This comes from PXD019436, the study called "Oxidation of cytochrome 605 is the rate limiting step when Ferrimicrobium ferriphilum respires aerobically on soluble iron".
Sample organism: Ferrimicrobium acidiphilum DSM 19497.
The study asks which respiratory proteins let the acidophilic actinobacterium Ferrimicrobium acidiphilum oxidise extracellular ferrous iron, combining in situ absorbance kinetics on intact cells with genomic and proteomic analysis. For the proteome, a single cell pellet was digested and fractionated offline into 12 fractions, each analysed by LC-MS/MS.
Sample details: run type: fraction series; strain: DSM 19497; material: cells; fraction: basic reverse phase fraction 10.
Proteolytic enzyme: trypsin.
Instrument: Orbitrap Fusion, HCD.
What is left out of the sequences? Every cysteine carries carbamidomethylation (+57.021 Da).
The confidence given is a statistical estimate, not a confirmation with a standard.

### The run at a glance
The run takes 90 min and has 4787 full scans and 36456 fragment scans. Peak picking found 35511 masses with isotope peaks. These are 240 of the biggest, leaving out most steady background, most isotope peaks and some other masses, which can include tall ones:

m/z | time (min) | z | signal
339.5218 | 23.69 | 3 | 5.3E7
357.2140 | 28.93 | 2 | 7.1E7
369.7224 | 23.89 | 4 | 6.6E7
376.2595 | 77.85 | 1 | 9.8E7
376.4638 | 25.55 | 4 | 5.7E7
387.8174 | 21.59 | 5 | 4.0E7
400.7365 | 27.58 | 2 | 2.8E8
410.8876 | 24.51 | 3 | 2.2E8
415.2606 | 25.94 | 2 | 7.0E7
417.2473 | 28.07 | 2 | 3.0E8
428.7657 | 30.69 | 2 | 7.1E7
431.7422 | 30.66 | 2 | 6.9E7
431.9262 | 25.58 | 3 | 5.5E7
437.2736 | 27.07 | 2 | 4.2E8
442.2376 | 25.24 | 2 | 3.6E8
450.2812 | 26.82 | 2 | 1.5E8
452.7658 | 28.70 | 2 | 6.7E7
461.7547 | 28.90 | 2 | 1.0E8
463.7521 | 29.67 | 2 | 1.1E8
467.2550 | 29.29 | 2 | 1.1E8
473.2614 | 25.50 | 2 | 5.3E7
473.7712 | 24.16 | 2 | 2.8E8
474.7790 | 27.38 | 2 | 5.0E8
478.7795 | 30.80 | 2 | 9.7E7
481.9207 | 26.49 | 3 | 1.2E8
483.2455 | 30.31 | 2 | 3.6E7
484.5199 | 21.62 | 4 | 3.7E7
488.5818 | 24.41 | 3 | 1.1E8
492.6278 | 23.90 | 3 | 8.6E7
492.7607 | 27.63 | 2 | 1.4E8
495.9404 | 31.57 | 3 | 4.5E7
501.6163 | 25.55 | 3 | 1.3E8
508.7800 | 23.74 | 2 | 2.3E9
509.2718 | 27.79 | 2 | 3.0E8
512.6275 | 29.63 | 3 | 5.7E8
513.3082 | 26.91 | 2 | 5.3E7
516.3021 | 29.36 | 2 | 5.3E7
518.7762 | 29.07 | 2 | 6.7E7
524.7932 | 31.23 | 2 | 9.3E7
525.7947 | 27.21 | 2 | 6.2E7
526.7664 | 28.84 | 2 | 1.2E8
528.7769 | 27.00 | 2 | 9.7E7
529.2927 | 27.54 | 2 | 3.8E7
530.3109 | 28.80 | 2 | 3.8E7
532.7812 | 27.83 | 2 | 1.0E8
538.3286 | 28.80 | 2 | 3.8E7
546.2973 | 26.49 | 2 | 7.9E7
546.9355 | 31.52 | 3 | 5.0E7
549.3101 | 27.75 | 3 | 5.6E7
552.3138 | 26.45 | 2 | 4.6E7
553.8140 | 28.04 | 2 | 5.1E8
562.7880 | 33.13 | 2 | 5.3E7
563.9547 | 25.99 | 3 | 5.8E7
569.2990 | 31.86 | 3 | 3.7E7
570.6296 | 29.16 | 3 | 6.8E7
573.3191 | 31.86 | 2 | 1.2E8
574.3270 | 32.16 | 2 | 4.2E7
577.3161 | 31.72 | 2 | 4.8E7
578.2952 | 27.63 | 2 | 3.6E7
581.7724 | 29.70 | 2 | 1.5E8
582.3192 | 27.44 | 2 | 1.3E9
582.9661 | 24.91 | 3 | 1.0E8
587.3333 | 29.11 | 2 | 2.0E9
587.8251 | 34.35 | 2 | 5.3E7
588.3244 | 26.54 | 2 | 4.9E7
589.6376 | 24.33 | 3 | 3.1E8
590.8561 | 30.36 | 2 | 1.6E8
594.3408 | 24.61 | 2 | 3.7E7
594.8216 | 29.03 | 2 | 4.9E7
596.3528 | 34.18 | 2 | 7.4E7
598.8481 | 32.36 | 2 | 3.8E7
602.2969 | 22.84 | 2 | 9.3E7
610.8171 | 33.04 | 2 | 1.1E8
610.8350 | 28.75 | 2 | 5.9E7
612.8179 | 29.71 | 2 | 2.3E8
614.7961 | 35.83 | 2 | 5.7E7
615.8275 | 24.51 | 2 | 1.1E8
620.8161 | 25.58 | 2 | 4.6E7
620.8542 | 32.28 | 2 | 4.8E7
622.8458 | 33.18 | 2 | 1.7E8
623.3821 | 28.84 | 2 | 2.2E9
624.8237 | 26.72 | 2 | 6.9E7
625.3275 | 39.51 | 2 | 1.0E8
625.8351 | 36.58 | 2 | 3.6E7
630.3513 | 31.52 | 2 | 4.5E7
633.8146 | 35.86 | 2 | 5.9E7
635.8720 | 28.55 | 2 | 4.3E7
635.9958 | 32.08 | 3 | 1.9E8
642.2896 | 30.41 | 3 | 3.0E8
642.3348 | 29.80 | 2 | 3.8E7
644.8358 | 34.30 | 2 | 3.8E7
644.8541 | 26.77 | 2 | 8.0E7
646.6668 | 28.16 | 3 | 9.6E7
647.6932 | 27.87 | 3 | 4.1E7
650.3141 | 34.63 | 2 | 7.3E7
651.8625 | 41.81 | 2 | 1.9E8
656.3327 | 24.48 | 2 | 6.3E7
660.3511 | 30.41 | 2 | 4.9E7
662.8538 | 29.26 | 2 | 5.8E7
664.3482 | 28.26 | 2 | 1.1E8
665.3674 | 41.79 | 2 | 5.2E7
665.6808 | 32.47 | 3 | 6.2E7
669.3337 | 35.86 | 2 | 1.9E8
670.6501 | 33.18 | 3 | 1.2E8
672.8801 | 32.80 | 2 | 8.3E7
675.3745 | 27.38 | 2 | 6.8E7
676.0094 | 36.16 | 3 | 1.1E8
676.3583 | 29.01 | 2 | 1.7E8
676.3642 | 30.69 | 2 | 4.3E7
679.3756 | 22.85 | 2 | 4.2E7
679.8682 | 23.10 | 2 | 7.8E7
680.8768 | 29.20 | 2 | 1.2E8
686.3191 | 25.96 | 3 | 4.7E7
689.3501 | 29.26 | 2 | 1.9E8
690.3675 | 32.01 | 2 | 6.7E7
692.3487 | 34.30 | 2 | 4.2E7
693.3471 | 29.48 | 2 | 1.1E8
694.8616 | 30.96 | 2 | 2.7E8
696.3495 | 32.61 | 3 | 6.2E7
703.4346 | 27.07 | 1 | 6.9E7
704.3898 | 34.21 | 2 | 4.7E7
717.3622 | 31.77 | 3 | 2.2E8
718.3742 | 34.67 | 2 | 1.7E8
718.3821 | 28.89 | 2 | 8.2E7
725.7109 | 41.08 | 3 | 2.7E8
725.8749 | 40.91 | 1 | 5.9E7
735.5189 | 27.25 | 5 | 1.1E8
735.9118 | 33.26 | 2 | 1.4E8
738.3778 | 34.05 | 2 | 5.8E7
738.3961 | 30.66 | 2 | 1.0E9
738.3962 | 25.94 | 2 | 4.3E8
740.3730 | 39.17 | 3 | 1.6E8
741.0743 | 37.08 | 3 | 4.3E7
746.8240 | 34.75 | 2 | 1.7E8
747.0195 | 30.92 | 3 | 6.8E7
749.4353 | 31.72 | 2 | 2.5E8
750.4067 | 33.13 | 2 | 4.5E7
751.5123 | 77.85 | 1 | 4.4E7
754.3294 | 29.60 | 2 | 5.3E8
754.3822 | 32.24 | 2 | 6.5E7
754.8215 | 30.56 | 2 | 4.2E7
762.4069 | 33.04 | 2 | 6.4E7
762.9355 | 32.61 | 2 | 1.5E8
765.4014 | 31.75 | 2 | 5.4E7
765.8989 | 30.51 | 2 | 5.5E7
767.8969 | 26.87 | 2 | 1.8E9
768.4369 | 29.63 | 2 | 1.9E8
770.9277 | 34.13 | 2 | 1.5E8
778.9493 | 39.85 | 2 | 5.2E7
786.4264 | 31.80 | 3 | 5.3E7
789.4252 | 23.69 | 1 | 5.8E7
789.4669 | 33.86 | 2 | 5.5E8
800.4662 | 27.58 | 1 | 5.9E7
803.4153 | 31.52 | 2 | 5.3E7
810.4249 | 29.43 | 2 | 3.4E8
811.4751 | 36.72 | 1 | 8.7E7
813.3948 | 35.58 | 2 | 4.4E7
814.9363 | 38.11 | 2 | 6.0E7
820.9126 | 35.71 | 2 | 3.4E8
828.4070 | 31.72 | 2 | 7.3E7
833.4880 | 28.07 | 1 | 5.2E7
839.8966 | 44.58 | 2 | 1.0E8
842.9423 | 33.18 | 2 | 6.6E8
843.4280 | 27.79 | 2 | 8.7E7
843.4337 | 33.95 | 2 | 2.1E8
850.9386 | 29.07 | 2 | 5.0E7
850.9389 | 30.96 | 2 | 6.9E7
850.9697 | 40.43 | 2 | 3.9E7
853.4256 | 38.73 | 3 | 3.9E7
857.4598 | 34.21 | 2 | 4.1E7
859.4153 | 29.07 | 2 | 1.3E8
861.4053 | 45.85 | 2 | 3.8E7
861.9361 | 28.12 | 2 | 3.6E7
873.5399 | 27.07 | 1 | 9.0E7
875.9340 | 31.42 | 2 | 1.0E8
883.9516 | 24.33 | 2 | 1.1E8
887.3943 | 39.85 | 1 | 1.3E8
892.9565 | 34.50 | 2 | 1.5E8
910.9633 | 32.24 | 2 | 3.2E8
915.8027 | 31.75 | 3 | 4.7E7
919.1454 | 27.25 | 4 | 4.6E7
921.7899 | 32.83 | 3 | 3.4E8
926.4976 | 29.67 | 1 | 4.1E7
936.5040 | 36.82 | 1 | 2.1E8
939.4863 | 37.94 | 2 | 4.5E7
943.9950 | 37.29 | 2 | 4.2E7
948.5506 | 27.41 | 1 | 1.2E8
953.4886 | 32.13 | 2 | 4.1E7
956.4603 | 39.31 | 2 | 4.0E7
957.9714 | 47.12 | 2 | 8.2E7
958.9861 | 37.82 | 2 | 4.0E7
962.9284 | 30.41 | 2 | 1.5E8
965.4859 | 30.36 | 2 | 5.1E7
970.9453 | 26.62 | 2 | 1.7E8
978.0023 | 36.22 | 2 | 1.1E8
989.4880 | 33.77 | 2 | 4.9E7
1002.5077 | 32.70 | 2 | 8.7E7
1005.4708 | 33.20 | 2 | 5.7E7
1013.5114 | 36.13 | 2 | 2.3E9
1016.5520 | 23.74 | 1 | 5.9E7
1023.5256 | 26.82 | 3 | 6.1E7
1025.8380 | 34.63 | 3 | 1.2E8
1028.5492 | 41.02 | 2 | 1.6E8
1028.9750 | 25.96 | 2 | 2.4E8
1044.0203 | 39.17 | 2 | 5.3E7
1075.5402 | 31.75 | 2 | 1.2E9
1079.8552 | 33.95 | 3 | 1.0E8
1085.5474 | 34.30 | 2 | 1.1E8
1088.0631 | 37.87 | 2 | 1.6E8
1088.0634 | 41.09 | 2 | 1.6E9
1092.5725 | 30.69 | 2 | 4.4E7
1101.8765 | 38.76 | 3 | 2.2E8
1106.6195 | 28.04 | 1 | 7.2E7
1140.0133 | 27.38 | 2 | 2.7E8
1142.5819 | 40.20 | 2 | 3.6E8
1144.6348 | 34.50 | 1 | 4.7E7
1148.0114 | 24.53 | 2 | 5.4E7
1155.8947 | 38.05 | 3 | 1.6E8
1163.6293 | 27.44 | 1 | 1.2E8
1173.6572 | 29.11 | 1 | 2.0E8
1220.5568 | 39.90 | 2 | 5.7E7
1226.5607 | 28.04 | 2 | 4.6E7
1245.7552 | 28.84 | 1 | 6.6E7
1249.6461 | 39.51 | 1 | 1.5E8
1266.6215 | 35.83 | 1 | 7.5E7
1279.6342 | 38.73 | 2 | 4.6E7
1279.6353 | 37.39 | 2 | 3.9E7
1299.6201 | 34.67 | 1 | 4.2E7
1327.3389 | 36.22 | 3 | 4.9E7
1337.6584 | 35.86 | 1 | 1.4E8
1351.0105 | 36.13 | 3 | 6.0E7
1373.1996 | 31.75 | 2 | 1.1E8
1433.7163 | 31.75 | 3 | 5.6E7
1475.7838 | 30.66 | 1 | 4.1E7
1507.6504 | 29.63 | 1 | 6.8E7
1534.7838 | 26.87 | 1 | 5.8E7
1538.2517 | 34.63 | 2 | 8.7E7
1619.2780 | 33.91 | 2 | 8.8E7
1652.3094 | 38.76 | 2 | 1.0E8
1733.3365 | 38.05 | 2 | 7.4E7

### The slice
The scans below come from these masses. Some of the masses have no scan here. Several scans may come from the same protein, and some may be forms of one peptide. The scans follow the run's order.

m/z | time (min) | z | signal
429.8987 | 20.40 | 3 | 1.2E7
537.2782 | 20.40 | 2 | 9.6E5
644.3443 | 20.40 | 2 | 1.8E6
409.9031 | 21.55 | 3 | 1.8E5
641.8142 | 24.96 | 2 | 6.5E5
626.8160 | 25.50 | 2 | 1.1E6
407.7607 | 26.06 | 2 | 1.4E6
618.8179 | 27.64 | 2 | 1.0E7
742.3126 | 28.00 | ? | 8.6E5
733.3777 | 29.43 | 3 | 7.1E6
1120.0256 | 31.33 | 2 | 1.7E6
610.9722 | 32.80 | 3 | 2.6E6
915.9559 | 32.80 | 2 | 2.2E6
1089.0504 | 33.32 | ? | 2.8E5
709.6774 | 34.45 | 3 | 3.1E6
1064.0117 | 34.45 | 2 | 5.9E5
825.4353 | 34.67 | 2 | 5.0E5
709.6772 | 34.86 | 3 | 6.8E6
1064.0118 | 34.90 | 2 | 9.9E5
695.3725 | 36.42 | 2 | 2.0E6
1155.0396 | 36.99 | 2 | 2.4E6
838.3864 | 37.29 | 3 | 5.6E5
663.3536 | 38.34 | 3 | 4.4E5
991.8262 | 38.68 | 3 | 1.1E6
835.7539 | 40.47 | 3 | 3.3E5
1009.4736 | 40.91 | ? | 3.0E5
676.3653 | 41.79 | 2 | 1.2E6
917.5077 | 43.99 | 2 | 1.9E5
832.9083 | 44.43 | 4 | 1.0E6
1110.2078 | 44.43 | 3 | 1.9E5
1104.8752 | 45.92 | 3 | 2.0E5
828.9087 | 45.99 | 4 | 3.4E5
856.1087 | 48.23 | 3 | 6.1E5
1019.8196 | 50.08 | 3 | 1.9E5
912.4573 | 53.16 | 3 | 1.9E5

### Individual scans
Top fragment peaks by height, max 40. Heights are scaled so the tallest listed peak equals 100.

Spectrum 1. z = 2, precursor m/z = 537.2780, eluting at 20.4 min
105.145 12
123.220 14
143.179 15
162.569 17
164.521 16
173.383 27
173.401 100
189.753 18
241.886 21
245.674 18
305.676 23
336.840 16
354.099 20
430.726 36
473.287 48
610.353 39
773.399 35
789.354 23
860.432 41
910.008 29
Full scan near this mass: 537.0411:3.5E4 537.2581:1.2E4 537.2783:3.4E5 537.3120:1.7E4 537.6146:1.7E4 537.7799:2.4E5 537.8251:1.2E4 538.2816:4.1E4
What each peak is:
473.29 → y_5
610.35 → y_6 +H
305.68 → y_6^2+
773.40 → y_7 +Y
860.43 → y_8 +S
430.73 → y_8^2+
Potential peptides: {"GGVSYHAVAGR": "90%"}
From: DUF1634 domain-containing protein (FEAC_19260, A0A0D8FT74)

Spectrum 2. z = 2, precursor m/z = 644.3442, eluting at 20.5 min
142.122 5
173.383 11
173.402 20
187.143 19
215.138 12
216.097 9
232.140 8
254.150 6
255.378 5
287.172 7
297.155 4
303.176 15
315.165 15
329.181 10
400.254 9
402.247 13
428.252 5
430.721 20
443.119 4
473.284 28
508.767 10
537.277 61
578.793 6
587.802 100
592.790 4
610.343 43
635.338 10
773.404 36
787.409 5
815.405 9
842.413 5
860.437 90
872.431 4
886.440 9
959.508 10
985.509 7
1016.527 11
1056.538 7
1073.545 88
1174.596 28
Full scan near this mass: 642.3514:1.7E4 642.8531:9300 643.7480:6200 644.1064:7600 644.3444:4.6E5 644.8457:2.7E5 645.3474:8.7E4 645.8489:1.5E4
Relative to scan 1, the neutral mass is about 214.13 Da heavier. The two peak together, so the shorter may have broken off the longer in the ion source. The peaks in common include scan 1's y_5, y_6, y_7, y_8 and y_8^2+.
What each peak is:
232.14 → y_2 +GR
303.18 → y_3 +A
402.25 → y_4 +V
473.28 → y_5 +A
610.34 → y_6 +H
773.40 → y_7 +Y
860.44 → y_8 +S
430.72 → y_8^2+
959.51 → y_9 +V
1016.53 → y_10 +G
508.77 → y_10^2+
1073.55 → y_11 +G
537.28 → y_11^2+
1174.60 → y_12 +T
587.80 → y_12^2+
215.14 → b_2 +IT
329.18 → b_4 +GG
428.25 → b_5 +V
815.41 → b_8 +SYH
886.44 → b_9 +A
985.51 → b_10 +V
1056.54 → b_11 +A
578.79 → y_12-H2O^2+
254.15 → b_3-H2O
187.14 → a_2
400.25 → a_5
787.41 → a_8
635.34 → parent-H2O^2+
216.10 → int. TGG
315.17 → int. TGGV
Potential peptides: {"ITGGVSYHAVAGR": "99%"}
From: DUF1634 domain-containing protein (FEAC_19260, A0A0D8FT74)

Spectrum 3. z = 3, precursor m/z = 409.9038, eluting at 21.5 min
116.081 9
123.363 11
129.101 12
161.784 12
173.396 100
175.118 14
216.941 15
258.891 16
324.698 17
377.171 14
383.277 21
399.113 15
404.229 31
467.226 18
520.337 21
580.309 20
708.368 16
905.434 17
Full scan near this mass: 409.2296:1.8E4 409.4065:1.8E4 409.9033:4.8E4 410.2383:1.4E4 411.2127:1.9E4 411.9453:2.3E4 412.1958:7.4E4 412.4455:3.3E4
What each peak is:
175.12 → y_1 +R
467.23 → y_3 +Q(+0.98)Y
580.31 → y_4 +L
708.37 → y_5 +Q
383.28 → b_3 +RLL
520.34 → b_4 +H
324.70 → b_5^2+ +Q
404.23 → parent-NH3^3+
Potential peptides: {"RLLHQLQ(+0.98)YR": "95%"}
From: Coenzyme F420:L-glutamate ligase (fbiB, A0A0D8FYH7)

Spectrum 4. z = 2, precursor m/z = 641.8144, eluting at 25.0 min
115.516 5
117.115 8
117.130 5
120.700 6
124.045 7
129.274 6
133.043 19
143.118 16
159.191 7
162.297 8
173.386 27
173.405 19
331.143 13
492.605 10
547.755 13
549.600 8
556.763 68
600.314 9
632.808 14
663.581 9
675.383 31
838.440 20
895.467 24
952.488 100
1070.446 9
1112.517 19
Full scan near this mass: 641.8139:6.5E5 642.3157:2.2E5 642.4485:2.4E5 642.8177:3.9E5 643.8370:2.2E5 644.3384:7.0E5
What each peak is:
675.38 → y_6
838.44 → y_7 +Y
895.47 → y_8 +G
952.49 → y_9 +G
1112.52 → y_10 +C
556.76 → y_10^2+
331.14 → b_3 +GLC
547.76 → y_10-H2O^2+
143.12 → a_2
632.81 → parent-H2O^2+
133.04 → Imm-C(cam)
Potential peptides: {"GLCGGYNSSVIR": "90%"}
From: ATP synthase gamma chain (atpG, A0A0D8FW94)

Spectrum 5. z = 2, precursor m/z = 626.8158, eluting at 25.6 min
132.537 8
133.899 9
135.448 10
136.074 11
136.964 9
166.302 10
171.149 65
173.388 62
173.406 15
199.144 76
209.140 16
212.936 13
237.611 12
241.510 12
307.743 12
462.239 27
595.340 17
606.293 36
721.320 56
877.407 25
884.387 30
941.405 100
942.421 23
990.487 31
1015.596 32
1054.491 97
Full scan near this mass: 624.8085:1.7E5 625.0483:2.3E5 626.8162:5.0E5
What each peak is:
462.24 → y_4
606.29 → y_6 +GS
721.32 → y_7 +D
884.39 → y_8 +Y
941.41 → y_9 +G
1054.49 → y_10 +L
199.14 → b_2 +VV
877.41 → y_9-CH4SO
990.49 → y_10-CH4SO
171.15 → a_2
136.07 → Imm-Y
Potential peptides: {"VVLGYDGSPM(+15.99)AK": "99%"}
From: Universal stress proteinc (FEAC_14980, A0A0D8FUD6)

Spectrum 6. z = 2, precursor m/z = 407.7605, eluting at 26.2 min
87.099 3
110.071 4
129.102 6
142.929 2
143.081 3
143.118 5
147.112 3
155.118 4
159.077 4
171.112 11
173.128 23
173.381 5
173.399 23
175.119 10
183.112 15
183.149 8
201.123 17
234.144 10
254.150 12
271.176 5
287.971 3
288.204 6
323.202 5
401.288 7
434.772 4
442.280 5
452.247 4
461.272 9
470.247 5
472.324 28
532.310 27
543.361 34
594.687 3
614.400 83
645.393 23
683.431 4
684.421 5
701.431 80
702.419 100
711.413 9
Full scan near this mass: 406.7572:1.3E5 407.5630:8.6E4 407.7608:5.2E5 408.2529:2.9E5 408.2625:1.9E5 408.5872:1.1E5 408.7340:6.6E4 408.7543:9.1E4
What each peak is:
175.12 → y_1 +R
288.20 → y_2 +I
401.29 → y_3 +I
472.32 → y_4 +A
543.36 → y_5 +A
614.40 → y_6 +A
701.43 → y_7 +S
201.12 → b_2 +LS
271.18 → y_2-NH3
183.11 → b_2-H2O
254.15 → b_3-H2O
173.13 → a_2
143.08 → int. AA
159.08 → int. SA
Potential peptides: {"LSAAAIIR": "99%"}
From: DNA recombination protein RmuC (rmuC, A0A0D8FXR2)

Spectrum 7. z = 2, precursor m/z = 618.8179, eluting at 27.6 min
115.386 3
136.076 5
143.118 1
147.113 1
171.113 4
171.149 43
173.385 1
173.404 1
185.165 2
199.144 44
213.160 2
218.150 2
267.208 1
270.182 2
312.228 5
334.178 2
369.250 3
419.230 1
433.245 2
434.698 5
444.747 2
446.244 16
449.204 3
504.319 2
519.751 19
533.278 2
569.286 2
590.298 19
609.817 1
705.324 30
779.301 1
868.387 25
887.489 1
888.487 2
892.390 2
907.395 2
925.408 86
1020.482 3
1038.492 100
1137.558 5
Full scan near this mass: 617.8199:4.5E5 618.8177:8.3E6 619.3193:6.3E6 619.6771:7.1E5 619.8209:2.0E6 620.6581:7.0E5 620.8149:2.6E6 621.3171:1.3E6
Against scan 5, the neutral mass is about 16.00 Da lighter. The peaks in common include that scan's b_2. Moved by the same mass: scan 5's y_4 to 446.24, y_6 to 590.30, y_7 to 705.32, y_8 to 868.39, y_9 to 925.41.
What each peak is:
147.11 → y_1 +K
218.15 → y_2 +A
446.24 → y_4 +PM
533.28 → y_5 +S
590.30 → y_6 +G
705.32 → y_7 +D
868.39 → y_8 +Y
434.70 → y_8^2+
925.41 → y_9 +G
1038.49 → y_10 +L
519.75 → y_10^2+
1137.56 → y_11 +V
569.29 → y_11^2+
199.14 → b_2 +VV
312.23 → b_3 +L
369.25 → b_4 +G
907.40 → y_9-H2O
1020.48 → y_10-H2O
171.15 → a_2
609.82 → parent-H2O^2+
143.12 → int. LG-CO
171.11 → int. LG
185.17 → int. VL-CO
213.16 → int. VL
270.18 → int. VLG
334.18 → int. LGY
433.25 → int. VLGY
449.20 → int. LGYD
136.08 → Imm-Y
Potential peptides: {"VVLGYDGSPMAK": "99%"}
From: Universal stress proteinc (FEAC_14980, A0A0D8FUD6)

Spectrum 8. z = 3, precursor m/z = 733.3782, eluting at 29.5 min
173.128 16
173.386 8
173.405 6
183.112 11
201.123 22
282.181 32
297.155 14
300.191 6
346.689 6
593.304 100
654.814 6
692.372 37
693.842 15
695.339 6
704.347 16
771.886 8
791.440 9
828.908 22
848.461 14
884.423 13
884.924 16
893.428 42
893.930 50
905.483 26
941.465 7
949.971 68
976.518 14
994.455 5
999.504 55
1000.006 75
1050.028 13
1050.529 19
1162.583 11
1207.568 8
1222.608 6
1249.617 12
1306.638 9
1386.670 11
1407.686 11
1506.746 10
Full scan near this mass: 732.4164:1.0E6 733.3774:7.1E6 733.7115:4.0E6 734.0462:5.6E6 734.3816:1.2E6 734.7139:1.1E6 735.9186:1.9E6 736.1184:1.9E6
What each peak is:
593.30 → y_5
297.16 → y_5^2+
692.37 → y_6 +V
346.69 → y_6^2+
791.44 → y_7 +V
848.46 → y_8 +G
905.48 → y_9 +G
976.52 → y_10 +A
1162.58 → y_12 +GE
1249.62 → y_13 +S
1386.67 → y_14 +H
693.84 → y_14^2+
771.89 → y_16^2+ +GV
828.91 → y_17^2+ +N
893.43 → y_18^2+ +E
949.97 → y_19^2+ +L
999.50 → y_20^2+ +V
1050.03 → y_21^2+ +T
201.12 → b_2 +VT
300.19 → b_3 +V
1222.61 → b_12
1407.69 → b_15 +AGG
704.35 → b_15^2+
1506.75 → b_16 +V
884.42 → y_18-H2O^2+
941.47 → y_19-NH3^2+
183.11 → b_2-H2O
282.18 → b_3-H2O
695.34 → b_15-H2O^2+
173.13 → a_2
884.92 → y_18-H2O^2+ 13C
893.93 → y_18^2+ 13C
1000.01 → y_20^2+ 13C
1050.53 → y_21^2+ 13C
Potential peptides: {"VTVLENGVHSGEAGGVVPSSFR": "99%"}
From: Peptidase M20 dimerisation domain-containing protein (FEAC_27960, A0A0D8FQP2)

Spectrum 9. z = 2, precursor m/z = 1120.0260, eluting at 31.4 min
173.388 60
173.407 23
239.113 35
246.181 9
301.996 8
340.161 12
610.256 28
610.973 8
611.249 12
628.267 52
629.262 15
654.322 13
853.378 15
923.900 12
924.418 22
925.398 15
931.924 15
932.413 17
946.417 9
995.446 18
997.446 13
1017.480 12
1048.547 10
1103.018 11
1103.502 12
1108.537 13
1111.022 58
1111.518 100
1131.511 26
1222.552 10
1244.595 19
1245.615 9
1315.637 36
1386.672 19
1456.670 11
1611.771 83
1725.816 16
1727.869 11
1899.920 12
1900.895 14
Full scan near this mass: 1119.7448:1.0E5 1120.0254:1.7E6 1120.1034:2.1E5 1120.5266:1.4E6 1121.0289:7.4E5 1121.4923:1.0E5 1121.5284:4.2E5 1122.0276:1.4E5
What each peak is: no ion series assigned
Potential peptides: unknown

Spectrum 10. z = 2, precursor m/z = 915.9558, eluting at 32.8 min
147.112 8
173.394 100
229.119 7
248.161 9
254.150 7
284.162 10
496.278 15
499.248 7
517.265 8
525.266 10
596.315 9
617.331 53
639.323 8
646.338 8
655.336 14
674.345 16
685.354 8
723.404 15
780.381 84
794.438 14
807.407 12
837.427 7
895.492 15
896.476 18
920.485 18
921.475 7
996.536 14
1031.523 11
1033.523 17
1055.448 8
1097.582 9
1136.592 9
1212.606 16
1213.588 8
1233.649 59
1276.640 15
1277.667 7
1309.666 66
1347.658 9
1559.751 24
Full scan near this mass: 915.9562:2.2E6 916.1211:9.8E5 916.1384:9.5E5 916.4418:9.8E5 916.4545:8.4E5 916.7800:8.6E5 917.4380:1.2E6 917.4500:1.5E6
What each peak is:
147.11 → y_1 +K
248.16 → y_2 +T
896.48 → y_8
1033.52 → y_9 +H
517.27 → y_9^2+
1276.64 → y_11 +GW
1347.66 → y_12 +A
674.35 → y_12^2+
1559.75 → y_14 +PD
780.38 → y_14^2+
254.15 → b_3-H2O
Potential peptides: {"ASLPDAGWHLYDASVTK": "90%"}
From: Uncharacterized protein (FEAC_23670, A0A0D8FRH9)
Probably mixed in: TSLSQPAPSPTAANLPDTTTAGAVSVYK/3 at m/z 915.80, with y_4 496.28, b_7 685.35, y_7 723.40, y_8 794.44, y_9 895.49, y_10 996.54, y_11 1097.58, y_12 1212.61, y_13 1309.67

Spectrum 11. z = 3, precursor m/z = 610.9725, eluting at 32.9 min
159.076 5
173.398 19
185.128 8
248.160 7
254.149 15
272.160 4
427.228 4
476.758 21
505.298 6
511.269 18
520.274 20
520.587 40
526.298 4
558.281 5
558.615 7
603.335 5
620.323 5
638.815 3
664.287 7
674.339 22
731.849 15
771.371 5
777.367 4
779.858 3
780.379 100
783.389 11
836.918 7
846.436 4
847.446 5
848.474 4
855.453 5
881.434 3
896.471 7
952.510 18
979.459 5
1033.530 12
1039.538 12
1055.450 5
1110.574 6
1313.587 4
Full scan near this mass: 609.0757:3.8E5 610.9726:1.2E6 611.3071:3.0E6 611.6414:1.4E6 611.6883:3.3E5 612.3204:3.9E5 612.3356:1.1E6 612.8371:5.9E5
Same neutral mass as scan 10, at another charge and at about the same time. Shared peaks include scan 10's y_2, y_8, y_9, y_12^2+ and y_14^2+.
What each peak is:
248.16 → y_2 +TK
505.30 → y_5 +ASV
620.32 → y_6 +D
783.39 → y_7 +Y
896.47 → y_8 +L
1033.53 → y_9 +H
638.82 → y_11^2+ +GW
674.34 → y_12^2+ +A
731.85 → y_13^2+ +D
780.38 → y_14^2+ +P
520.59 → y_14^3+
836.92 → y_15^2+ +L
558.28 → y_15^3+
159.08 → b_2 +AS
272.16 → b_3 +L
771.37 → y_14-H2O^2+
254.15 → b_3-H2O
664.29 → int. PDAGWH
558.62 → y_15^3+ 13C
Potential peptides: {"ASLPDAGWHLYDASVTK": "99%"}
From: Uncharacterized protein (FEAC_23670, A0A0D8FRH9)

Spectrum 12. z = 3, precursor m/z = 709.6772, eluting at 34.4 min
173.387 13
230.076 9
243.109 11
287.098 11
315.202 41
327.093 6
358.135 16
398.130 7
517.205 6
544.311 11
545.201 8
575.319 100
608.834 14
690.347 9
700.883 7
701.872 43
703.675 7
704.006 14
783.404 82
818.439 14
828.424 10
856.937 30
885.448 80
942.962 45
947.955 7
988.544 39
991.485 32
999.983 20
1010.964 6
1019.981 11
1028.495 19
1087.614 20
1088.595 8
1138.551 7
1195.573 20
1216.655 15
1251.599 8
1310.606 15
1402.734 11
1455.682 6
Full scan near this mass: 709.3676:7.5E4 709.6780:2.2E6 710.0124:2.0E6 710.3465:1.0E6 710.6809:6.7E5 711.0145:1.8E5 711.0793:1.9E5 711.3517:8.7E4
What each peak is:
315.20 → y_3 +PAK
575.32 → y_5 +PY
690.35 → y_6 +D
818.44 → y_7 +K
988.54 → y_9 +GI
1087.61 → y_10 +V
544.31 → y_10^2+
1216.66 → y_11 +E
608.83 → y_11^2+
1402.73 → y_12 +W
701.87 → y_12^2+
783.40 → y_13^2+ +Y
856.94 → y_14^2+ +F
885.45 → y_15^2+ +G
942.96 → y_16^2+ +N(+0.98)
999.98 → y_17^2+ +N
1028.50 → y_18^2+ +G
243.11 → b_3 +AGN
358.14 → b_4 +N(+0.98)
1019.98 → y_18-NH3^2+
398.13 → b_5-NH3
545.20 → b_6-NH3
703.68 → parent-H2O^3+
704.01 → parent-NH3^3+
230.08 → int. NN(+0.98)
287.10 → int. GNN(+0.98)
Potential peptides: {"AGNN(+0.98)GFYWEVGIKDPYPAK": "99%"}
From: Uncharacterized protein (FEAC_23670, A0A0D8FRH9)

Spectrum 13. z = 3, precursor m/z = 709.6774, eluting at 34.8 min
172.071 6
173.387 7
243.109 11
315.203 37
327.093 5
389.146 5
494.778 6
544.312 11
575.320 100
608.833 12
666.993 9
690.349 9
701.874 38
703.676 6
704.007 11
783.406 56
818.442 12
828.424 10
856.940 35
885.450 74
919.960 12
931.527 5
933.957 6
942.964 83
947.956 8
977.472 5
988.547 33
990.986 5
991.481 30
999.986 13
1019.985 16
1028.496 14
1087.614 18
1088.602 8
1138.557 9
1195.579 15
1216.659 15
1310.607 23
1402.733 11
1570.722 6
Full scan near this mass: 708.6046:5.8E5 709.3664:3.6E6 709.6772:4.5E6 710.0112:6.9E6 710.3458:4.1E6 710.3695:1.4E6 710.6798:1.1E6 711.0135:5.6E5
Same precursor as scan 12 and at about the same time. The peaks in common include scan 12's y_12, y_12^2+, y_13^2+, y_14^2+, y_15^2+, y_16^2+, y_17^2+ and y_18^2+.
What each peak is:
315.20 → y_3 +PAK
575.32 → y_5 +PY
690.35 → y_6 +D
818.44 → y_7 +K
931.53 → y_8 +I
988.55 → y_9 +G
494.78 → y_9^2+
1087.61 → y_10 +V
544.31 → y_10^2+
1216.66 → y_11 +E
608.83 → y_11^2+
1402.73 → y_12 +W
701.87 → y_12^2+
783.41 → y_13^2+ +Y
856.94 → y_14^2+ +F
885.45 → y_15^2+ +G
942.96 → y_16^2+ +N(+0.98)
999.99 → y_17^2+ +N
666.99 → y_17^3+
1028.50 → y_18^2+ +G
243.11 → b_3 +AGN
933.96 → y_16-H2O^2+
990.99 → y_17-H2O^2+
991.48 → y_17-NH3^2+
1019.99 → y_18-NH3^2+
703.68 → parent-H2O^3+
704.01 → parent-NH3^3+
172.07 → int. GN
Potential peptides: {"AGNN(+0.98)GFYWEVGIKDPYPAK": "99%"}
From: Uncharacterized protein (FEAC_23670, A0A0D8FRH9)

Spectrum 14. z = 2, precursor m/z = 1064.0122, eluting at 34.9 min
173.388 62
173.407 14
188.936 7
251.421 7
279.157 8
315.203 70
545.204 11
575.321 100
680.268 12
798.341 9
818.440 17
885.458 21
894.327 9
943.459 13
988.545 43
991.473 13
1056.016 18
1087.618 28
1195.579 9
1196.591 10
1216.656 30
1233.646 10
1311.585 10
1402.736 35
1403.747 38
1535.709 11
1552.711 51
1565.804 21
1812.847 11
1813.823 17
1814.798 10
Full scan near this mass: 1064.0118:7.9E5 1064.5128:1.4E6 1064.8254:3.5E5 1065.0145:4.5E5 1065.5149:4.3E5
The same neutral mass as scan 12, at another charge and at about the same time. Recurring here: scan 12's y_3, y_5, y_7, y_9, y_10, y_11, y_12 and y_15^2+.
What each peak is:
315.20 → y_3 +PAK
575.32 → y_5 +PY
818.44 → y_7 +KD
988.55 → y_9 +GI
1087.62 → y_10 +V
1216.66 → y_11 +E
1402.74 → y_12 +W
1565.80 → y_13 +Y
885.46 → y_15^2+ +GF
1552.71 → b_14
1812.85 → b_16 +PY
991.47 → y_17-NH3^2+
545.20 → b_6-NH3
894.33 → b_8-NH3
1535.71 → b_14-NH3
1403.75 → y_12 13C
Potential peptides: {"AGNN(+0.98)GFYWEVGIKDPYPAK": "80%", "AGN(+0.98)NGFYWEVGIKDPYPAK": "5%"}
From: Uncharacterized protein (FEAC_23670, A0A0D8FRH9)

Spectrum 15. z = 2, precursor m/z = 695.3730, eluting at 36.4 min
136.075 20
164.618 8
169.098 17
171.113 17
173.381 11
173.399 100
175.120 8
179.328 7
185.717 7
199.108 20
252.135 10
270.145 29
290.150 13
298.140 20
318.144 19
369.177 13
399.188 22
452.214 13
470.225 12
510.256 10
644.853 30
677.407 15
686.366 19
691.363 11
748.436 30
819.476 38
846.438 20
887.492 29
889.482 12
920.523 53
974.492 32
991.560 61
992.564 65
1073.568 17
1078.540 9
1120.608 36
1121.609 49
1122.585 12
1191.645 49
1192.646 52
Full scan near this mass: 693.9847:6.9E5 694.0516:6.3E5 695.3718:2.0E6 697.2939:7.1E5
What each peak is:
175.12 → y_1 +R
677.41 → y_5
748.44 → y_6 +A
819.48 → y_7 +A
920.52 → y_8 +T
991.56 → y_9 +A
1120.61 → y_10 +E
1191.65 → y_11 +A
644.85 → y_12^2+ +P
199.11 → b_2 +TP
270.15 → b_3 +A
399.19 → b_4 +E
470.23 → b_5 +A
252.14 → b_3-H2O
452.21 → b_5-H2O
171.11 → a_2
686.37 → parent-H2O^2+
169.10 → int. PA
290.15 → int. AAF
298.14 → int. PAE
369.18 → int. PAEA
992.56 → y_9 13C
1121.61 → y_10 13C
1192.65 → y_11 13C
Potential peptides: {"TPAEATAAFELLR": "99%"}
From: ATP-dependent DNA helicase RecG (recG, A0A0D8FYG0)

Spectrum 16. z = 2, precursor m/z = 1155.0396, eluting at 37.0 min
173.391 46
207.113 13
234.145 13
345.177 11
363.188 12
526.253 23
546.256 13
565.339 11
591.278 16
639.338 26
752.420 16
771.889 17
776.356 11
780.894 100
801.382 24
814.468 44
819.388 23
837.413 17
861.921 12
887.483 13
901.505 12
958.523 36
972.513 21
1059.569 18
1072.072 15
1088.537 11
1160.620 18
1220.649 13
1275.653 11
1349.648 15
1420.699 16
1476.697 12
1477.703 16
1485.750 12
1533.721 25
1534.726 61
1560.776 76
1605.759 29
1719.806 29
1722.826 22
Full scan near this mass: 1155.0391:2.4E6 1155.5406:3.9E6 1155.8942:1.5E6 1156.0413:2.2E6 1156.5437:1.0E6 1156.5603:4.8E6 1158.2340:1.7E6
What each peak is:
234.15 → y_2 +SK
363.19 → y_3 +Q(+0.98)
526.25 → y_4 +Y
639.34 → y_5 +L
752.42 → y_6 +I
972.51 → y_8 +GY
1476.70 → y_13
1533.72 → y_14 +G
591.28 → b_5
776.36 → b_7 +NA
345.18 → y_3-H2O
207.11 → a_2
1477.70 → y_13 13C
Potential peptides: {"AYENLNAGGANFDGYILYQ(+0.98)SK": "90%"}
From: Uncharacterized protein (FEAC_23670, A0A0D8FRH9)

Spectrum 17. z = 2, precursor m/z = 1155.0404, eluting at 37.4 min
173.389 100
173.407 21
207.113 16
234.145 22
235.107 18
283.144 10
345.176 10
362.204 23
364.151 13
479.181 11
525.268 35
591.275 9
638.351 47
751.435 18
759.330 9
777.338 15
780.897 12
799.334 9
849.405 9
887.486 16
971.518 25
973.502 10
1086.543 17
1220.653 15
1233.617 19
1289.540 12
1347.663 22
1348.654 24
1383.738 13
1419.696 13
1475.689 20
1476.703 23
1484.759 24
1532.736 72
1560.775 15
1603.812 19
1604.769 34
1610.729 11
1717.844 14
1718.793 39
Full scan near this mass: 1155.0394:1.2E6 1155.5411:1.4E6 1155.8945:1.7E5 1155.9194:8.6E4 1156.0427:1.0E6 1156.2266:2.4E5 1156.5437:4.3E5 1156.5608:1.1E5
What each peak is:
234.15 → y_2 +SK
362.20 → y_3 +Q
525.27 → y_4 +Y
638.35 → y_5 +L
751.44 → y_6 +I
971.52 → y_8 +GY
1086.54 → y_9 +D
1233.62 → y_10 +F
1347.66 → y_11 +N
1532.74 → y_14 +GGA
1718.79 → y_16 +N(+0.98)A
235.11 → b_2 +AY
364.15 → b_3 +E
591.28 → b_5 +NL
777.34 → b_7 +N(+0.98)A
345.18 → y_3-NH3
759.33 → b_7-H2O
207.11 → a_2
Potential peptides: {"AYENLN(+0.98)AGGANFDGYILYQSK": "35%", "AYENLNAGGAN(+0.98)FDGYILYQSK": "35%", "AYEN(+0.98)LNAGGANFDGYILYQSK": "15%"}
These differ only in where the modification sits.
From: Uncharacterized protein (FEAC_23670, A0A0D8FRH9)

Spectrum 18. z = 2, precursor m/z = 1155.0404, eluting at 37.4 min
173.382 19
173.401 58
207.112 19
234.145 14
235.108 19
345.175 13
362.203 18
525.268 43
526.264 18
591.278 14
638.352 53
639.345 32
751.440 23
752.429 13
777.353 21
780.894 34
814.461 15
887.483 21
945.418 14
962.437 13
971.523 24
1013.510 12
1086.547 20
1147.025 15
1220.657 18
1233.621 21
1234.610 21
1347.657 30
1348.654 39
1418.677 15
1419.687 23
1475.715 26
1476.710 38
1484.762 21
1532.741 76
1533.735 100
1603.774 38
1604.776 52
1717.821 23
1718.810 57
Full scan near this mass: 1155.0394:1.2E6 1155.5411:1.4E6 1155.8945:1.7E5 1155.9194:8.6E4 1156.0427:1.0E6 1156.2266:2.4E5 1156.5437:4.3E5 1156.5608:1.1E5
What each peak is:
234.15 → y_2 +SK
362.20 → y_3 +Q
525.27 → y_4 +Y
638.35 → y_5 +L
751.44 → y_6 +I
971.52 → y_8 +GY
1086.55 → y_9 +D
1233.62 → y_10 +F
1347.66 → y_11 +N
1475.72 → y_13 +GA
1532.74 → y_14 +G
1603.77 → y_15 +A
1718.81 → y_16 +N(+0.98)
235.11 → b_2 +AY
591.28 → b_5 +ENL
777.35 → b_7 +N(+0.98)A
962.44 → b_10 +GGA
345.18 → y_3-NH3
207.11 → a_2
1348.65 → y_11 13C
1476.71 → y_13 13C
1533.74 → y_14 13C
1604.78 → y_15 13C
Potential peptides: {"AYENLN(+0.98)AGGANFDGYILYQSK": "95%"}
From: Uncharacterized protein (FEAC_23670, A0A0D8FRH9)

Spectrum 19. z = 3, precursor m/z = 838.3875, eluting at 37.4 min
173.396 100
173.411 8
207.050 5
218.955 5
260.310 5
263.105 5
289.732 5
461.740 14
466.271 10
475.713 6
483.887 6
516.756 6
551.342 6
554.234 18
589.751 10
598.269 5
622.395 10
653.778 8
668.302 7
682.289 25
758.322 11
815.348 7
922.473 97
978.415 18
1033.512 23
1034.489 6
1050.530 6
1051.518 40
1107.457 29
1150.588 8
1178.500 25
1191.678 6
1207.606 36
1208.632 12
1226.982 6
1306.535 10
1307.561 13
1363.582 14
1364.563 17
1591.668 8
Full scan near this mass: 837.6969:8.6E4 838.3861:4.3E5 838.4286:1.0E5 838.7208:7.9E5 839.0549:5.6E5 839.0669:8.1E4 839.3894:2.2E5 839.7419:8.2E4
What each peak is:
466.27 → y_4
922.47 → y_8
461.74 → y_8^2+
1051.52 → y_9 +Q(+0.98)
1150.59 → y_10 +V
1207.61 → y_11 +G
758.32 → b_6
815.35 → b_7 +G
978.42 → b_8 +Y
1107.46 → b_9 +E
554.23 → b_9^2+
1178.50 → b_10 +A
589.75 → b_10^2+
1306.54 → b_11 +Q
653.78 → b_11^2+
1363.58 → b_12 +G
682.29 → b_12^2+
1591.67 → b_14 +VQ(+0.98)
1033.51 → y_9-H2O
1034.49 → y_9-NH3
Potential peptides: {"TGEHFWGYEAQGVQ(+0.98)PDMITFAK": "90%"}
From: alanine--glyoxylate transaminase (davT2, A0A0D8FY66)

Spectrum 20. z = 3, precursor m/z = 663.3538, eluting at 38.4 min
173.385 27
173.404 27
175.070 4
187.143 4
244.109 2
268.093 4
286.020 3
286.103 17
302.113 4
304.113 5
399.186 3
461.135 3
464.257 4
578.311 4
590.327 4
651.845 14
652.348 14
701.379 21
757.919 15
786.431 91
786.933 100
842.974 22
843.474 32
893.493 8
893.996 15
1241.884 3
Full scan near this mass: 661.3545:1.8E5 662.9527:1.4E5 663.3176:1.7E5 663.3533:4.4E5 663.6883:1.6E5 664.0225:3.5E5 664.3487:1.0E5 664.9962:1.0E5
What each peak is:
464.26 → y_8^2+
578.31 → y_10^2+ +LD
651.85 → y_11^2+ +F
701.38 → y_12^2+ +V
757.92 → y_13^2+ +L
786.43 → y_14^2+ +G
842.97 → y_15^2+ +I
893.49 → y_16^2+ +T
304.11 → b_3 +DST
286.10 → b_3-H2O
399.19 → b_4-H2O
175.07 → a_2
652.35 → y_11^2+ 13C
786.93 → y_14^2+ 13C
843.47 → y_15^2+ 13C
894.00 → y_16^2+ 13C
Potential peptides: {"DSTIGLVFLDRDQ(+0.98)APLAR": "80%"}
From: Flavin reductase like domain protein (FEAC_24370, A0A0D8FRQ9), if the peptide is right

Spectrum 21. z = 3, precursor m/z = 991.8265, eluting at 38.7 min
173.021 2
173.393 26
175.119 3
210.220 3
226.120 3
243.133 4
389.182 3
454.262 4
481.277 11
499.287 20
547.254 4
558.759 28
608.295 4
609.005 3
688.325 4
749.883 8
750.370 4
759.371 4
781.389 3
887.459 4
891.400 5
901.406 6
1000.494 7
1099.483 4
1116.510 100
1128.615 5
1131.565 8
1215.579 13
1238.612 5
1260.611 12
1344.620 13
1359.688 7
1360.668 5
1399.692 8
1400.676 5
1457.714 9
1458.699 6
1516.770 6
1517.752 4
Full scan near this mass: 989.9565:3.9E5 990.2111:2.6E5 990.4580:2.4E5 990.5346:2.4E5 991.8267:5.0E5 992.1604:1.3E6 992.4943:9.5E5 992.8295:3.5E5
What each peak is:
175.12 → y_1 +R
389.18 → y_6^2+
891.40 → y_7 +N
1116.51 → y_9 +PQ
558.76 → y_9^2+
1215.58 → y_10 +V
608.30 → y_10^2+
1344.62 → y_11 +E
1457.71 → y_12 +I
499.29 → b_6
887.46 → b_9 +PYQ
1516.77 → b_16
1099.48 → y_9-NH3
481.28 → b_6-H2O
1399.69 → b_15-H2O
1400.68 → b_15-NH3
226.12 → int. PQ
243.13 → int. IE
Potential peptides: {"LASAGVPYQLADSGSVIEVPQNMVDQER": "90%"}
From: Flagellar M-ring protein (fliF, A0A0D8FWE5)

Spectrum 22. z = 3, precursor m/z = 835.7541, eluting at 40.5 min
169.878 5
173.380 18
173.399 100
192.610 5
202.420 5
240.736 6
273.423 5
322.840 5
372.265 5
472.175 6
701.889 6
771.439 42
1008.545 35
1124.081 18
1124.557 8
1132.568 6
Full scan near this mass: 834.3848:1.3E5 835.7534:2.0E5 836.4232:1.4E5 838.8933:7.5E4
What each peak is:
771.44 → y_7
1008.55 → y_18^2+
1124.08 → y_21^2+ +SGS
472.18 → b_5-H2O
Potential peptides: {"EESGSPDLDAHLEQLLPTIGEVR": "60%"}
From: Peptidase M20 dimerisation domain-containing protein (FEAC_27960, A0A0D8FQP2), if the peptide is right

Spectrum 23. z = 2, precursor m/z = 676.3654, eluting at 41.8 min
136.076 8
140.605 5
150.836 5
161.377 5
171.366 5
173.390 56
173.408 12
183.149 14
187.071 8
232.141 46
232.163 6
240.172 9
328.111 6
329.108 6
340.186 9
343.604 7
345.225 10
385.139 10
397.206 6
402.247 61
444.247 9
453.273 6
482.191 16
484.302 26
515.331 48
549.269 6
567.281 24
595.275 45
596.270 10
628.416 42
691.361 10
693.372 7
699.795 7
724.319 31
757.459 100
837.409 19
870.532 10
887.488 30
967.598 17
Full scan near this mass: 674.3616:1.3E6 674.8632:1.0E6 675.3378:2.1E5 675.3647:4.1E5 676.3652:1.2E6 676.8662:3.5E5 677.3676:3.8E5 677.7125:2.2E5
What each peak is:
232.14 → y_2 +GR
345.23 → y_3 +I
402.25 → y_4 +G
515.33 → y_5 +I
628.42 → y_6 +I
757.46 → y_7 +E
870.53 → y_8 +I
967.60 → y_9 +P
484.30 → y_9^2+
328.11 → b_3 +(-17.03)-QSE
385.14 → b_4 +G
482.19 → b_5 +P
595.28 → b_6 +I
724.32 → b_7 +E
837.41 → b_8 +I
567.28 → a_6
187.07 → int. EG
340.19 → int. PIE
397.21 → int. EGPI
453.27 → int. PIEI
Potential peptides: {"(-17.03)-QSEGPIEIIGIGR": "99%"}
From: ATP synthase gamma chain (atpG, A0A0D8FW94)

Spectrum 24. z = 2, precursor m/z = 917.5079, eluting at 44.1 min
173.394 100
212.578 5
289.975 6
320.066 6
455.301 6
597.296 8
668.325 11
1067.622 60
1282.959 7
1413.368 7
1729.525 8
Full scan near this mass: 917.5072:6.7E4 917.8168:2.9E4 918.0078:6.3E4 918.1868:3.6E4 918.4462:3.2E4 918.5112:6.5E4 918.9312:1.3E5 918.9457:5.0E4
What each peak is:
1067.62 → y_10
597.30 → b_6
668.33 → b_7 +A
Potential peptides: {"(-17.03)-QVSIGEAVPGEQVLLVGR": "60%"}
From: ATP-dependent DNA helicase RecG (recG, A0A0D8FYG0), if the peptide is right

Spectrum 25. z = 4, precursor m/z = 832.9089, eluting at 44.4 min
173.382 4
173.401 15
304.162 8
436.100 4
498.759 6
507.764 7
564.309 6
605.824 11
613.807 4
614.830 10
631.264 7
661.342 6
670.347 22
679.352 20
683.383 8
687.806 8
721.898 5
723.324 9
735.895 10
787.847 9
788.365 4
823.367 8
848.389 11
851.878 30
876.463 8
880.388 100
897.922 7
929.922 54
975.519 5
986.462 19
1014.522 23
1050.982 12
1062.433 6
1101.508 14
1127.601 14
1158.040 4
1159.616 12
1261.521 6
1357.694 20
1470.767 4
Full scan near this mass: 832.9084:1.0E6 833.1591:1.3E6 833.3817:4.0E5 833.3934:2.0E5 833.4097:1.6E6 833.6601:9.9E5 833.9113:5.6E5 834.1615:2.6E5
What each peak is:
304.16 → y_2 +ER
1062.43 → y_10
1261.52 → y_12 +AQ
631.26 → y_12^2+
687.81 → y_13^2+ +L
723.32 → y_14^2+ +A
787.85 → y_15^2+ +E
823.37 → y_16^2+ +A
851.88 → y_17^2+ +G
880.39 → y_18^2+ +G
929.92 → y_19^2+ +V
986.46 → y_20^2+ +I
1050.98 → y_21^2+ +E
1101.51 → y_22^2+ +T
1158.04 → y_23^2+ +I
683.38 → b_6
1014.52 → b_9 +TTE
507.76 → b_9^2+
1127.60 → b_10 +I
564.31 → b_10^2+
614.83 → b_11^2+ +T
1357.69 → b_12 +E
679.35 → b_12^2+
1470.77 → b_13 +I
735.90 → b_13^2+
848.39 → y_18-CH4SO^2+
897.92 → y_19-CH4SO^2+
498.76 → b_9-H2O^2+
605.82 → b_11-H2O^2+
670.35 → b_12-H2O^2+
Potential peptides: {"VRQDAITTEITEIVGGAEALAQGSHAM(+15.99)SGDER": "90%"}
From: ATP synthase gamma chain (atpG, A0A0D8FW94)

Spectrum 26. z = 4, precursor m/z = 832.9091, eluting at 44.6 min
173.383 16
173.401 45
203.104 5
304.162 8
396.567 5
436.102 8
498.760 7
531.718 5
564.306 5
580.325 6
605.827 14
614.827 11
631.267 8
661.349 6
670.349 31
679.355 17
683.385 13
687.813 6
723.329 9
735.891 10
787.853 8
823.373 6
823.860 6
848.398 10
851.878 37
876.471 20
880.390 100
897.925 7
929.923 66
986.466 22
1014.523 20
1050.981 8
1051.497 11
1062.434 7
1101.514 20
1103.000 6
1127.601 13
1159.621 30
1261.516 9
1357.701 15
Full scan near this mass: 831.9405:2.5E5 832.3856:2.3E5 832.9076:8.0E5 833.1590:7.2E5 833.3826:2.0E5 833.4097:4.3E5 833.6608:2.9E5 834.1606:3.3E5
Same precursor as scan 25 and at about the same time. The peaks in common include scan 25's y_15^2+, y_16^2+, y_17^2+, y_18^2+, y_19^2+, y_20^2+, y_21^2+ and y_22^2+.
What each peak is:
304.16 → y_2 +ER
1062.43 → y_10
531.72 → y_10^2+
1261.52 → y_12 +AQ
631.27 → y_12^2+
687.81 → y_13^2+ +L
723.33 → y_14^2+ +A
787.85 → y_15^2+ +E
823.37 → y_16^2+ +A
851.88 → y_17^2+ +G
880.39 → y_18^2+ +G
929.92 → y_19^2+ +V
986.47 → y_20^2+ +I
1050.98 → y_21^2+ +E
1101.51 → y_22^2+ +T
683.39 → b_6
1014.52 → b_9 +TTE
1127.60 → b_10 +I
564.31 → b_10^2+
614.83 → b_11^2+ +T
1357.70 → b_12 +E
679.36 → b_12^2+
735.89 → b_13^2+ +I
897.93 → y_19-CH4SO^2+
498.76 → b_9-H2O^2+
605.83 → b_11-H2O^2+
670.35 → b_12-H2O^2+
203.10 → int. TT
Potential peptides: {"VRQDAITTEITEIVGGAEALAQGSHAM(+15.99)SGDER": "90%"}
From: ATP synthase gamma chain (atpG, A0A0D8FW94)

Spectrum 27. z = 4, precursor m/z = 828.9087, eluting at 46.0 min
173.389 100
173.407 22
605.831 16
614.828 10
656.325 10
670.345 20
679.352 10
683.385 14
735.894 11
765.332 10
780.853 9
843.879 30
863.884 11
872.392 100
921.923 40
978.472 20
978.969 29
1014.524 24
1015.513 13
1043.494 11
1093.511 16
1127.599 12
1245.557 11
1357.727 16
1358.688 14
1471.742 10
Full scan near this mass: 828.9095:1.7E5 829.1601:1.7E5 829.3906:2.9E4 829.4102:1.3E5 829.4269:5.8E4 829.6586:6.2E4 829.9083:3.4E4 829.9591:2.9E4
Relative to scan 25, the neutral mass is about 16.00 Da lighter. Shared peaks include that scan's b_6, b_9, b_10, b_11^2+, b_12^2+ and b_13^2+. Moved by the same mass, divided by the ion's charge: scan 25's y_17^2+ to 843.88, y_18^2+ to 872.39, y_19^2+ to 921.92, y_20^2+ to 978.47, y_22^2+ to 1093.51.
What each peak is:
843.88 → y_17^2+
872.39 → y_18^2+ +G
921.92 → y_19^2+ +V
978.47 → y_20^2+ +I
1093.51 → y_22^2+ +TE
683.39 → b_6
1014.52 → b_9 +TTE
1127.60 → b_10 +I
614.83 → b_11^2+ +T
679.35 → b_12^2+ +E
735.89 → b_13^2+ +I
863.88 → y_18-NH3^2+
605.83 → b_11-H2O^2+
670.35 → b_12-H2O^2+
978.97 → y_20^2+ 13C
Potential peptides: {"VRQDAITTEITEIVGGAEALAQGSHAMSGDER": "90%"}
From: ATP synthase gamma chain (atpG, A0A0D8FW94)

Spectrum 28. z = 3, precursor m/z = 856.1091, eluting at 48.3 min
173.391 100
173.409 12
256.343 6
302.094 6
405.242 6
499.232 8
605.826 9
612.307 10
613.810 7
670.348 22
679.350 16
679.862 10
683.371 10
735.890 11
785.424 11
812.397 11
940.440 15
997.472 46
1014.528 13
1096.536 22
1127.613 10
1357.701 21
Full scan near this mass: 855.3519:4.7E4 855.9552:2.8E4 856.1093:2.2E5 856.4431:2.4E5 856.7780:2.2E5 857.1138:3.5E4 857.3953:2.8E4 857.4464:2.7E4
Compared with scan 27, this peptide measures about 746.30 Da lighter. Recurring here: scan 27's b_6, b_9, b_10, b_12^2+ and b_13^2+.
What each peak is:
499.23 → y_5
612.31 → y_6 +L
812.40 → y_8 +EA
940.44 → y_10 +GA
997.47 → y_11 +G
1096.54 → y_12 +V
683.37 → b_6
1014.53 → b_9 +TTE
1127.61 → b_10 +I
1357.70 → b_12 +TE
679.35 → b_12^2+
735.89 → b_13^2+ +I
785.42 → b_14^2+ +V
605.83 → b_11-H2O^2+
670.35 → b_12-H2O^2+
Potential peptides: {"VRQDAITTEITEIVGGAEALAQGSH": "90%"}
From: ATP synthase gamma chain (atpG, A0A0D8FW94)

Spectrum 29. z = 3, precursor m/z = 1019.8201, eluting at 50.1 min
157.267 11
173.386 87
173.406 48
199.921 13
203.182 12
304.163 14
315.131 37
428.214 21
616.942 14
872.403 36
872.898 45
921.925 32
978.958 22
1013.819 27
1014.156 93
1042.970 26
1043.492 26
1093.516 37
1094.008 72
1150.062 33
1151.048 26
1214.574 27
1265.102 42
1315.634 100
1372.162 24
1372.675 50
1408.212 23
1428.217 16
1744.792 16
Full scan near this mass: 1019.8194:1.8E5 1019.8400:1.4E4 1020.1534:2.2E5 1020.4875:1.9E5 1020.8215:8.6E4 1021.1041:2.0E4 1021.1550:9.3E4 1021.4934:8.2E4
Against scan 27, the neutral mass is about 255.17 Da lighter. Shared peaks include scan 27's y_18^2+, y_19^2+ and y_22^2+. Shifted by that mass: scan 27's b_6 to 428.21 (b_4 here).
What each peak is:
304.16 → y_2 +ER
872.40 → y_18^2+
921.93 → y_19^2+ +V
1042.97 → y_21^2+ +EI
1093.52 → y_22^2+ +T
1150.06 → y_23^2+ +I
1214.57 → y_24^2+ +E
1265.10 → y_25^2+ +T
1315.63 → y_26^2+ +T
1372.16 → y_27^2+ +I
315.13 → b_3 +QDA
428.21 → b_4 +I
1013.82 → parent-H2O^3+
1014.16 → parent-NH3^3+
872.90 → y_18^2+ 13C
1372.68 → y_27^2+ 13C
Potential peptides: {"QDAITTEITEIVGGAEALAQGSHAMSGDER": "90%"}
From: ATP synthase gamma chain (atpG, A0A0D8FW94)

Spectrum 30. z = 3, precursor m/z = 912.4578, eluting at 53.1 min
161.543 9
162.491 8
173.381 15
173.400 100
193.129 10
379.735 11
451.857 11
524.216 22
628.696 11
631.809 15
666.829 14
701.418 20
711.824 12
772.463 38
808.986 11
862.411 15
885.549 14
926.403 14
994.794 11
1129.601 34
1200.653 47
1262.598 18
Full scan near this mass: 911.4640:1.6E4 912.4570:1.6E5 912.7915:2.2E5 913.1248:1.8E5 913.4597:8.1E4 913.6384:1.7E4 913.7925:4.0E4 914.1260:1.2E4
What each peak is:
701.42 → y_7
772.46 → y_8 +A
885.55 → y_9 +I
1129.60 → y_11 +DE
1200.65 → y_12 +A
524.22 → b_5
862.41 → b_8 +PLQ
1262.60 → b_12
631.81 → b_12^2+
711.82 → b_13^2+ +C
Potential peptides: {"DHN(+0.98)GVPLQATEVCIADEIAAAADLIK": "80%"}
From: Coenzyme F420:L-glutamate ligase (fbiB, A0A0D8FYH7), if the peptide is right

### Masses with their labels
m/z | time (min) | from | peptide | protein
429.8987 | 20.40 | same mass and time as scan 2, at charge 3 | ITGGVSYHAVAGR | DUF1634 domain-containing protein (A0A0D8FT74)
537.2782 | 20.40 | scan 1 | GGVSYHAVAGR | DUF1634 domain-containing protein (A0A0D8FT74)
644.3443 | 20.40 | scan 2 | ITGGVSYHAVAGR | DUF1634 domain-containing protein (A0A0D8FT74)
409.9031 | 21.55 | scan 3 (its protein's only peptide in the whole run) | RLLHQLQ(+0.98)YR | fbiB (rests on one peptide)
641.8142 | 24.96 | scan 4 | GLCGGYNSSVIR | atpG
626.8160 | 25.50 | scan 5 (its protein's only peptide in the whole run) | VVLGYDGSPM(+15.99)AK | Universal stress proteinc (A0A0D8FUD6) (rests on one peptide)
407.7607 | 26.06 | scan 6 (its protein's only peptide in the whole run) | LSAAAIIR | rmuC (rests on one peptide)
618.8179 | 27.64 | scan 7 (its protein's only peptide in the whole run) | VVLGYDGSPMAK | Universal stress proteinc (A0A0D8FUD6) (rests on one peptide)
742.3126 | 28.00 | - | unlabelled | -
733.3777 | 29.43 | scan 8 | VTVLENGVHSGEAGGVVPSSFR | Peptidase M20 dimerisation domain-containing protein (A0A0D8FQP2)
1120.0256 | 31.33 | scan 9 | unlabelled | -
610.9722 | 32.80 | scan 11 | ASLPDAGWHLYDASVTK | Uncharacterized protein (A0A0D8FRH9)
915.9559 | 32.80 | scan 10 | ASLPDAGWHLYDASVTK | Uncharacterized protein (A0A0D8FRH9)
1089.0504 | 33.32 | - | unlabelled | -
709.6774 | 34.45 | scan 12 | AGNN(+0.98)GFYWEVGIKDPYPAK | Uncharacterized protein (A0A0D8FRH9)
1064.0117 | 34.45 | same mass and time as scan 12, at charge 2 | AGNN(+0.98)GFYWEVGIKDPYPAK | Uncharacterized protein (A0A0D8FRH9)
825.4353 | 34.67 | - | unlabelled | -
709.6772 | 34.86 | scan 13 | AGNN(+0.98)GFYWEVGIKDPYPAK | Uncharacterized protein (A0A0D8FRH9)
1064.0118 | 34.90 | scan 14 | AGNN(+0.98)GFYWEVGIKDPYPAK (uncertain) | Uncharacterized protein (A0A0D8FRH9)
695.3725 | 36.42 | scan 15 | TPAEATAAFELLR | recG
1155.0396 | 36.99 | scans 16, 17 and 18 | AYENLN(+0.98)AGGANFDGYILYQSK | Uncharacterized protein (A0A0D8FRH9)
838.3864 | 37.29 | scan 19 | TGEHFWGYEAQGVQ(+0.98)PDMITFAK | davT2
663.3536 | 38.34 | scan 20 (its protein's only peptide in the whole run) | DSTIGLVFLDRDQ(+0.98)APLAR (uncertain) | Flavin reductase like domain protein (A0A0D8FRQ9), if the peptide is right (rests on one peptide)
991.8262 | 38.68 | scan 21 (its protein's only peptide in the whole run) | LASAGVPYQLADSGSVIEVPQNMVDQER | fliF (rests on one peptide)
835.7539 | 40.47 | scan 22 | EESGSPDLDAHLEQLLPTIGEVR (uncertain) | Peptidase M20 dimerisation domain-containing protein (A0A0D8FQP2), if the peptide is right
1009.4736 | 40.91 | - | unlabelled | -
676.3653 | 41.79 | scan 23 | (-17.03)-QSEGPIEIIGIGR | atpG
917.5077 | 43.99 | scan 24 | (-17.03)-QVSIGEAVPGEQVLLVGR (uncertain) | recG, if the peptide is right
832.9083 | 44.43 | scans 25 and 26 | VRQDAITTEITEIVGGAEALAQGSHAM(+15.99)SGDER | atpG
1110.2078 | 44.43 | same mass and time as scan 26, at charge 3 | VRQDAITTEITEIVGGAEALAQGSHAM(+15.99)SGDER | atpG
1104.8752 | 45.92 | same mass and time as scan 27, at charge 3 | VRQDAITTEITEIVGGAEALAQGSHAMSGDER | atpG
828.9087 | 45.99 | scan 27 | VRQDAITTEITEIVGGAEALAQGSHAMSGDER | atpG
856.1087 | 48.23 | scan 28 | VRQDAITTEITEIVGGAEALAQGSH | atpG
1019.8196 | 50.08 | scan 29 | QDAITTEITEIVGGAEALAQGSHAMSGDER | atpG
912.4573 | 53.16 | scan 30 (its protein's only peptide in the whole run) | DHN(+0.98)GVPLQATEVCIADEIAAAADLIK (uncertain) | fbiB, if the peptide is right (rests on one peptide)

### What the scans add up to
- Scans 1 and 2: 2 peptides of DUF1634 domain-containing protein (FEAC_19260, A0A0D8FT74). These scans cover residues 57-69 of its 146 residues.
- Scans 4, 23, 25, 26, 27, 28 and 29: 5 peptides of ATP synthase gamma chain (atpG, A0A0D8FW94). These scans cover residues 87-98, 106-118 and 269-300 of its 300 residues.
- Scans 10, 11, 12, 13, 14, 16, 17 and 18: 3 peptides of Uncharacterized protein (FEAC_23670, A0A0D8FRH9). These scans cover residues 77-97, 109-125 and 135-153 of its 169 residues.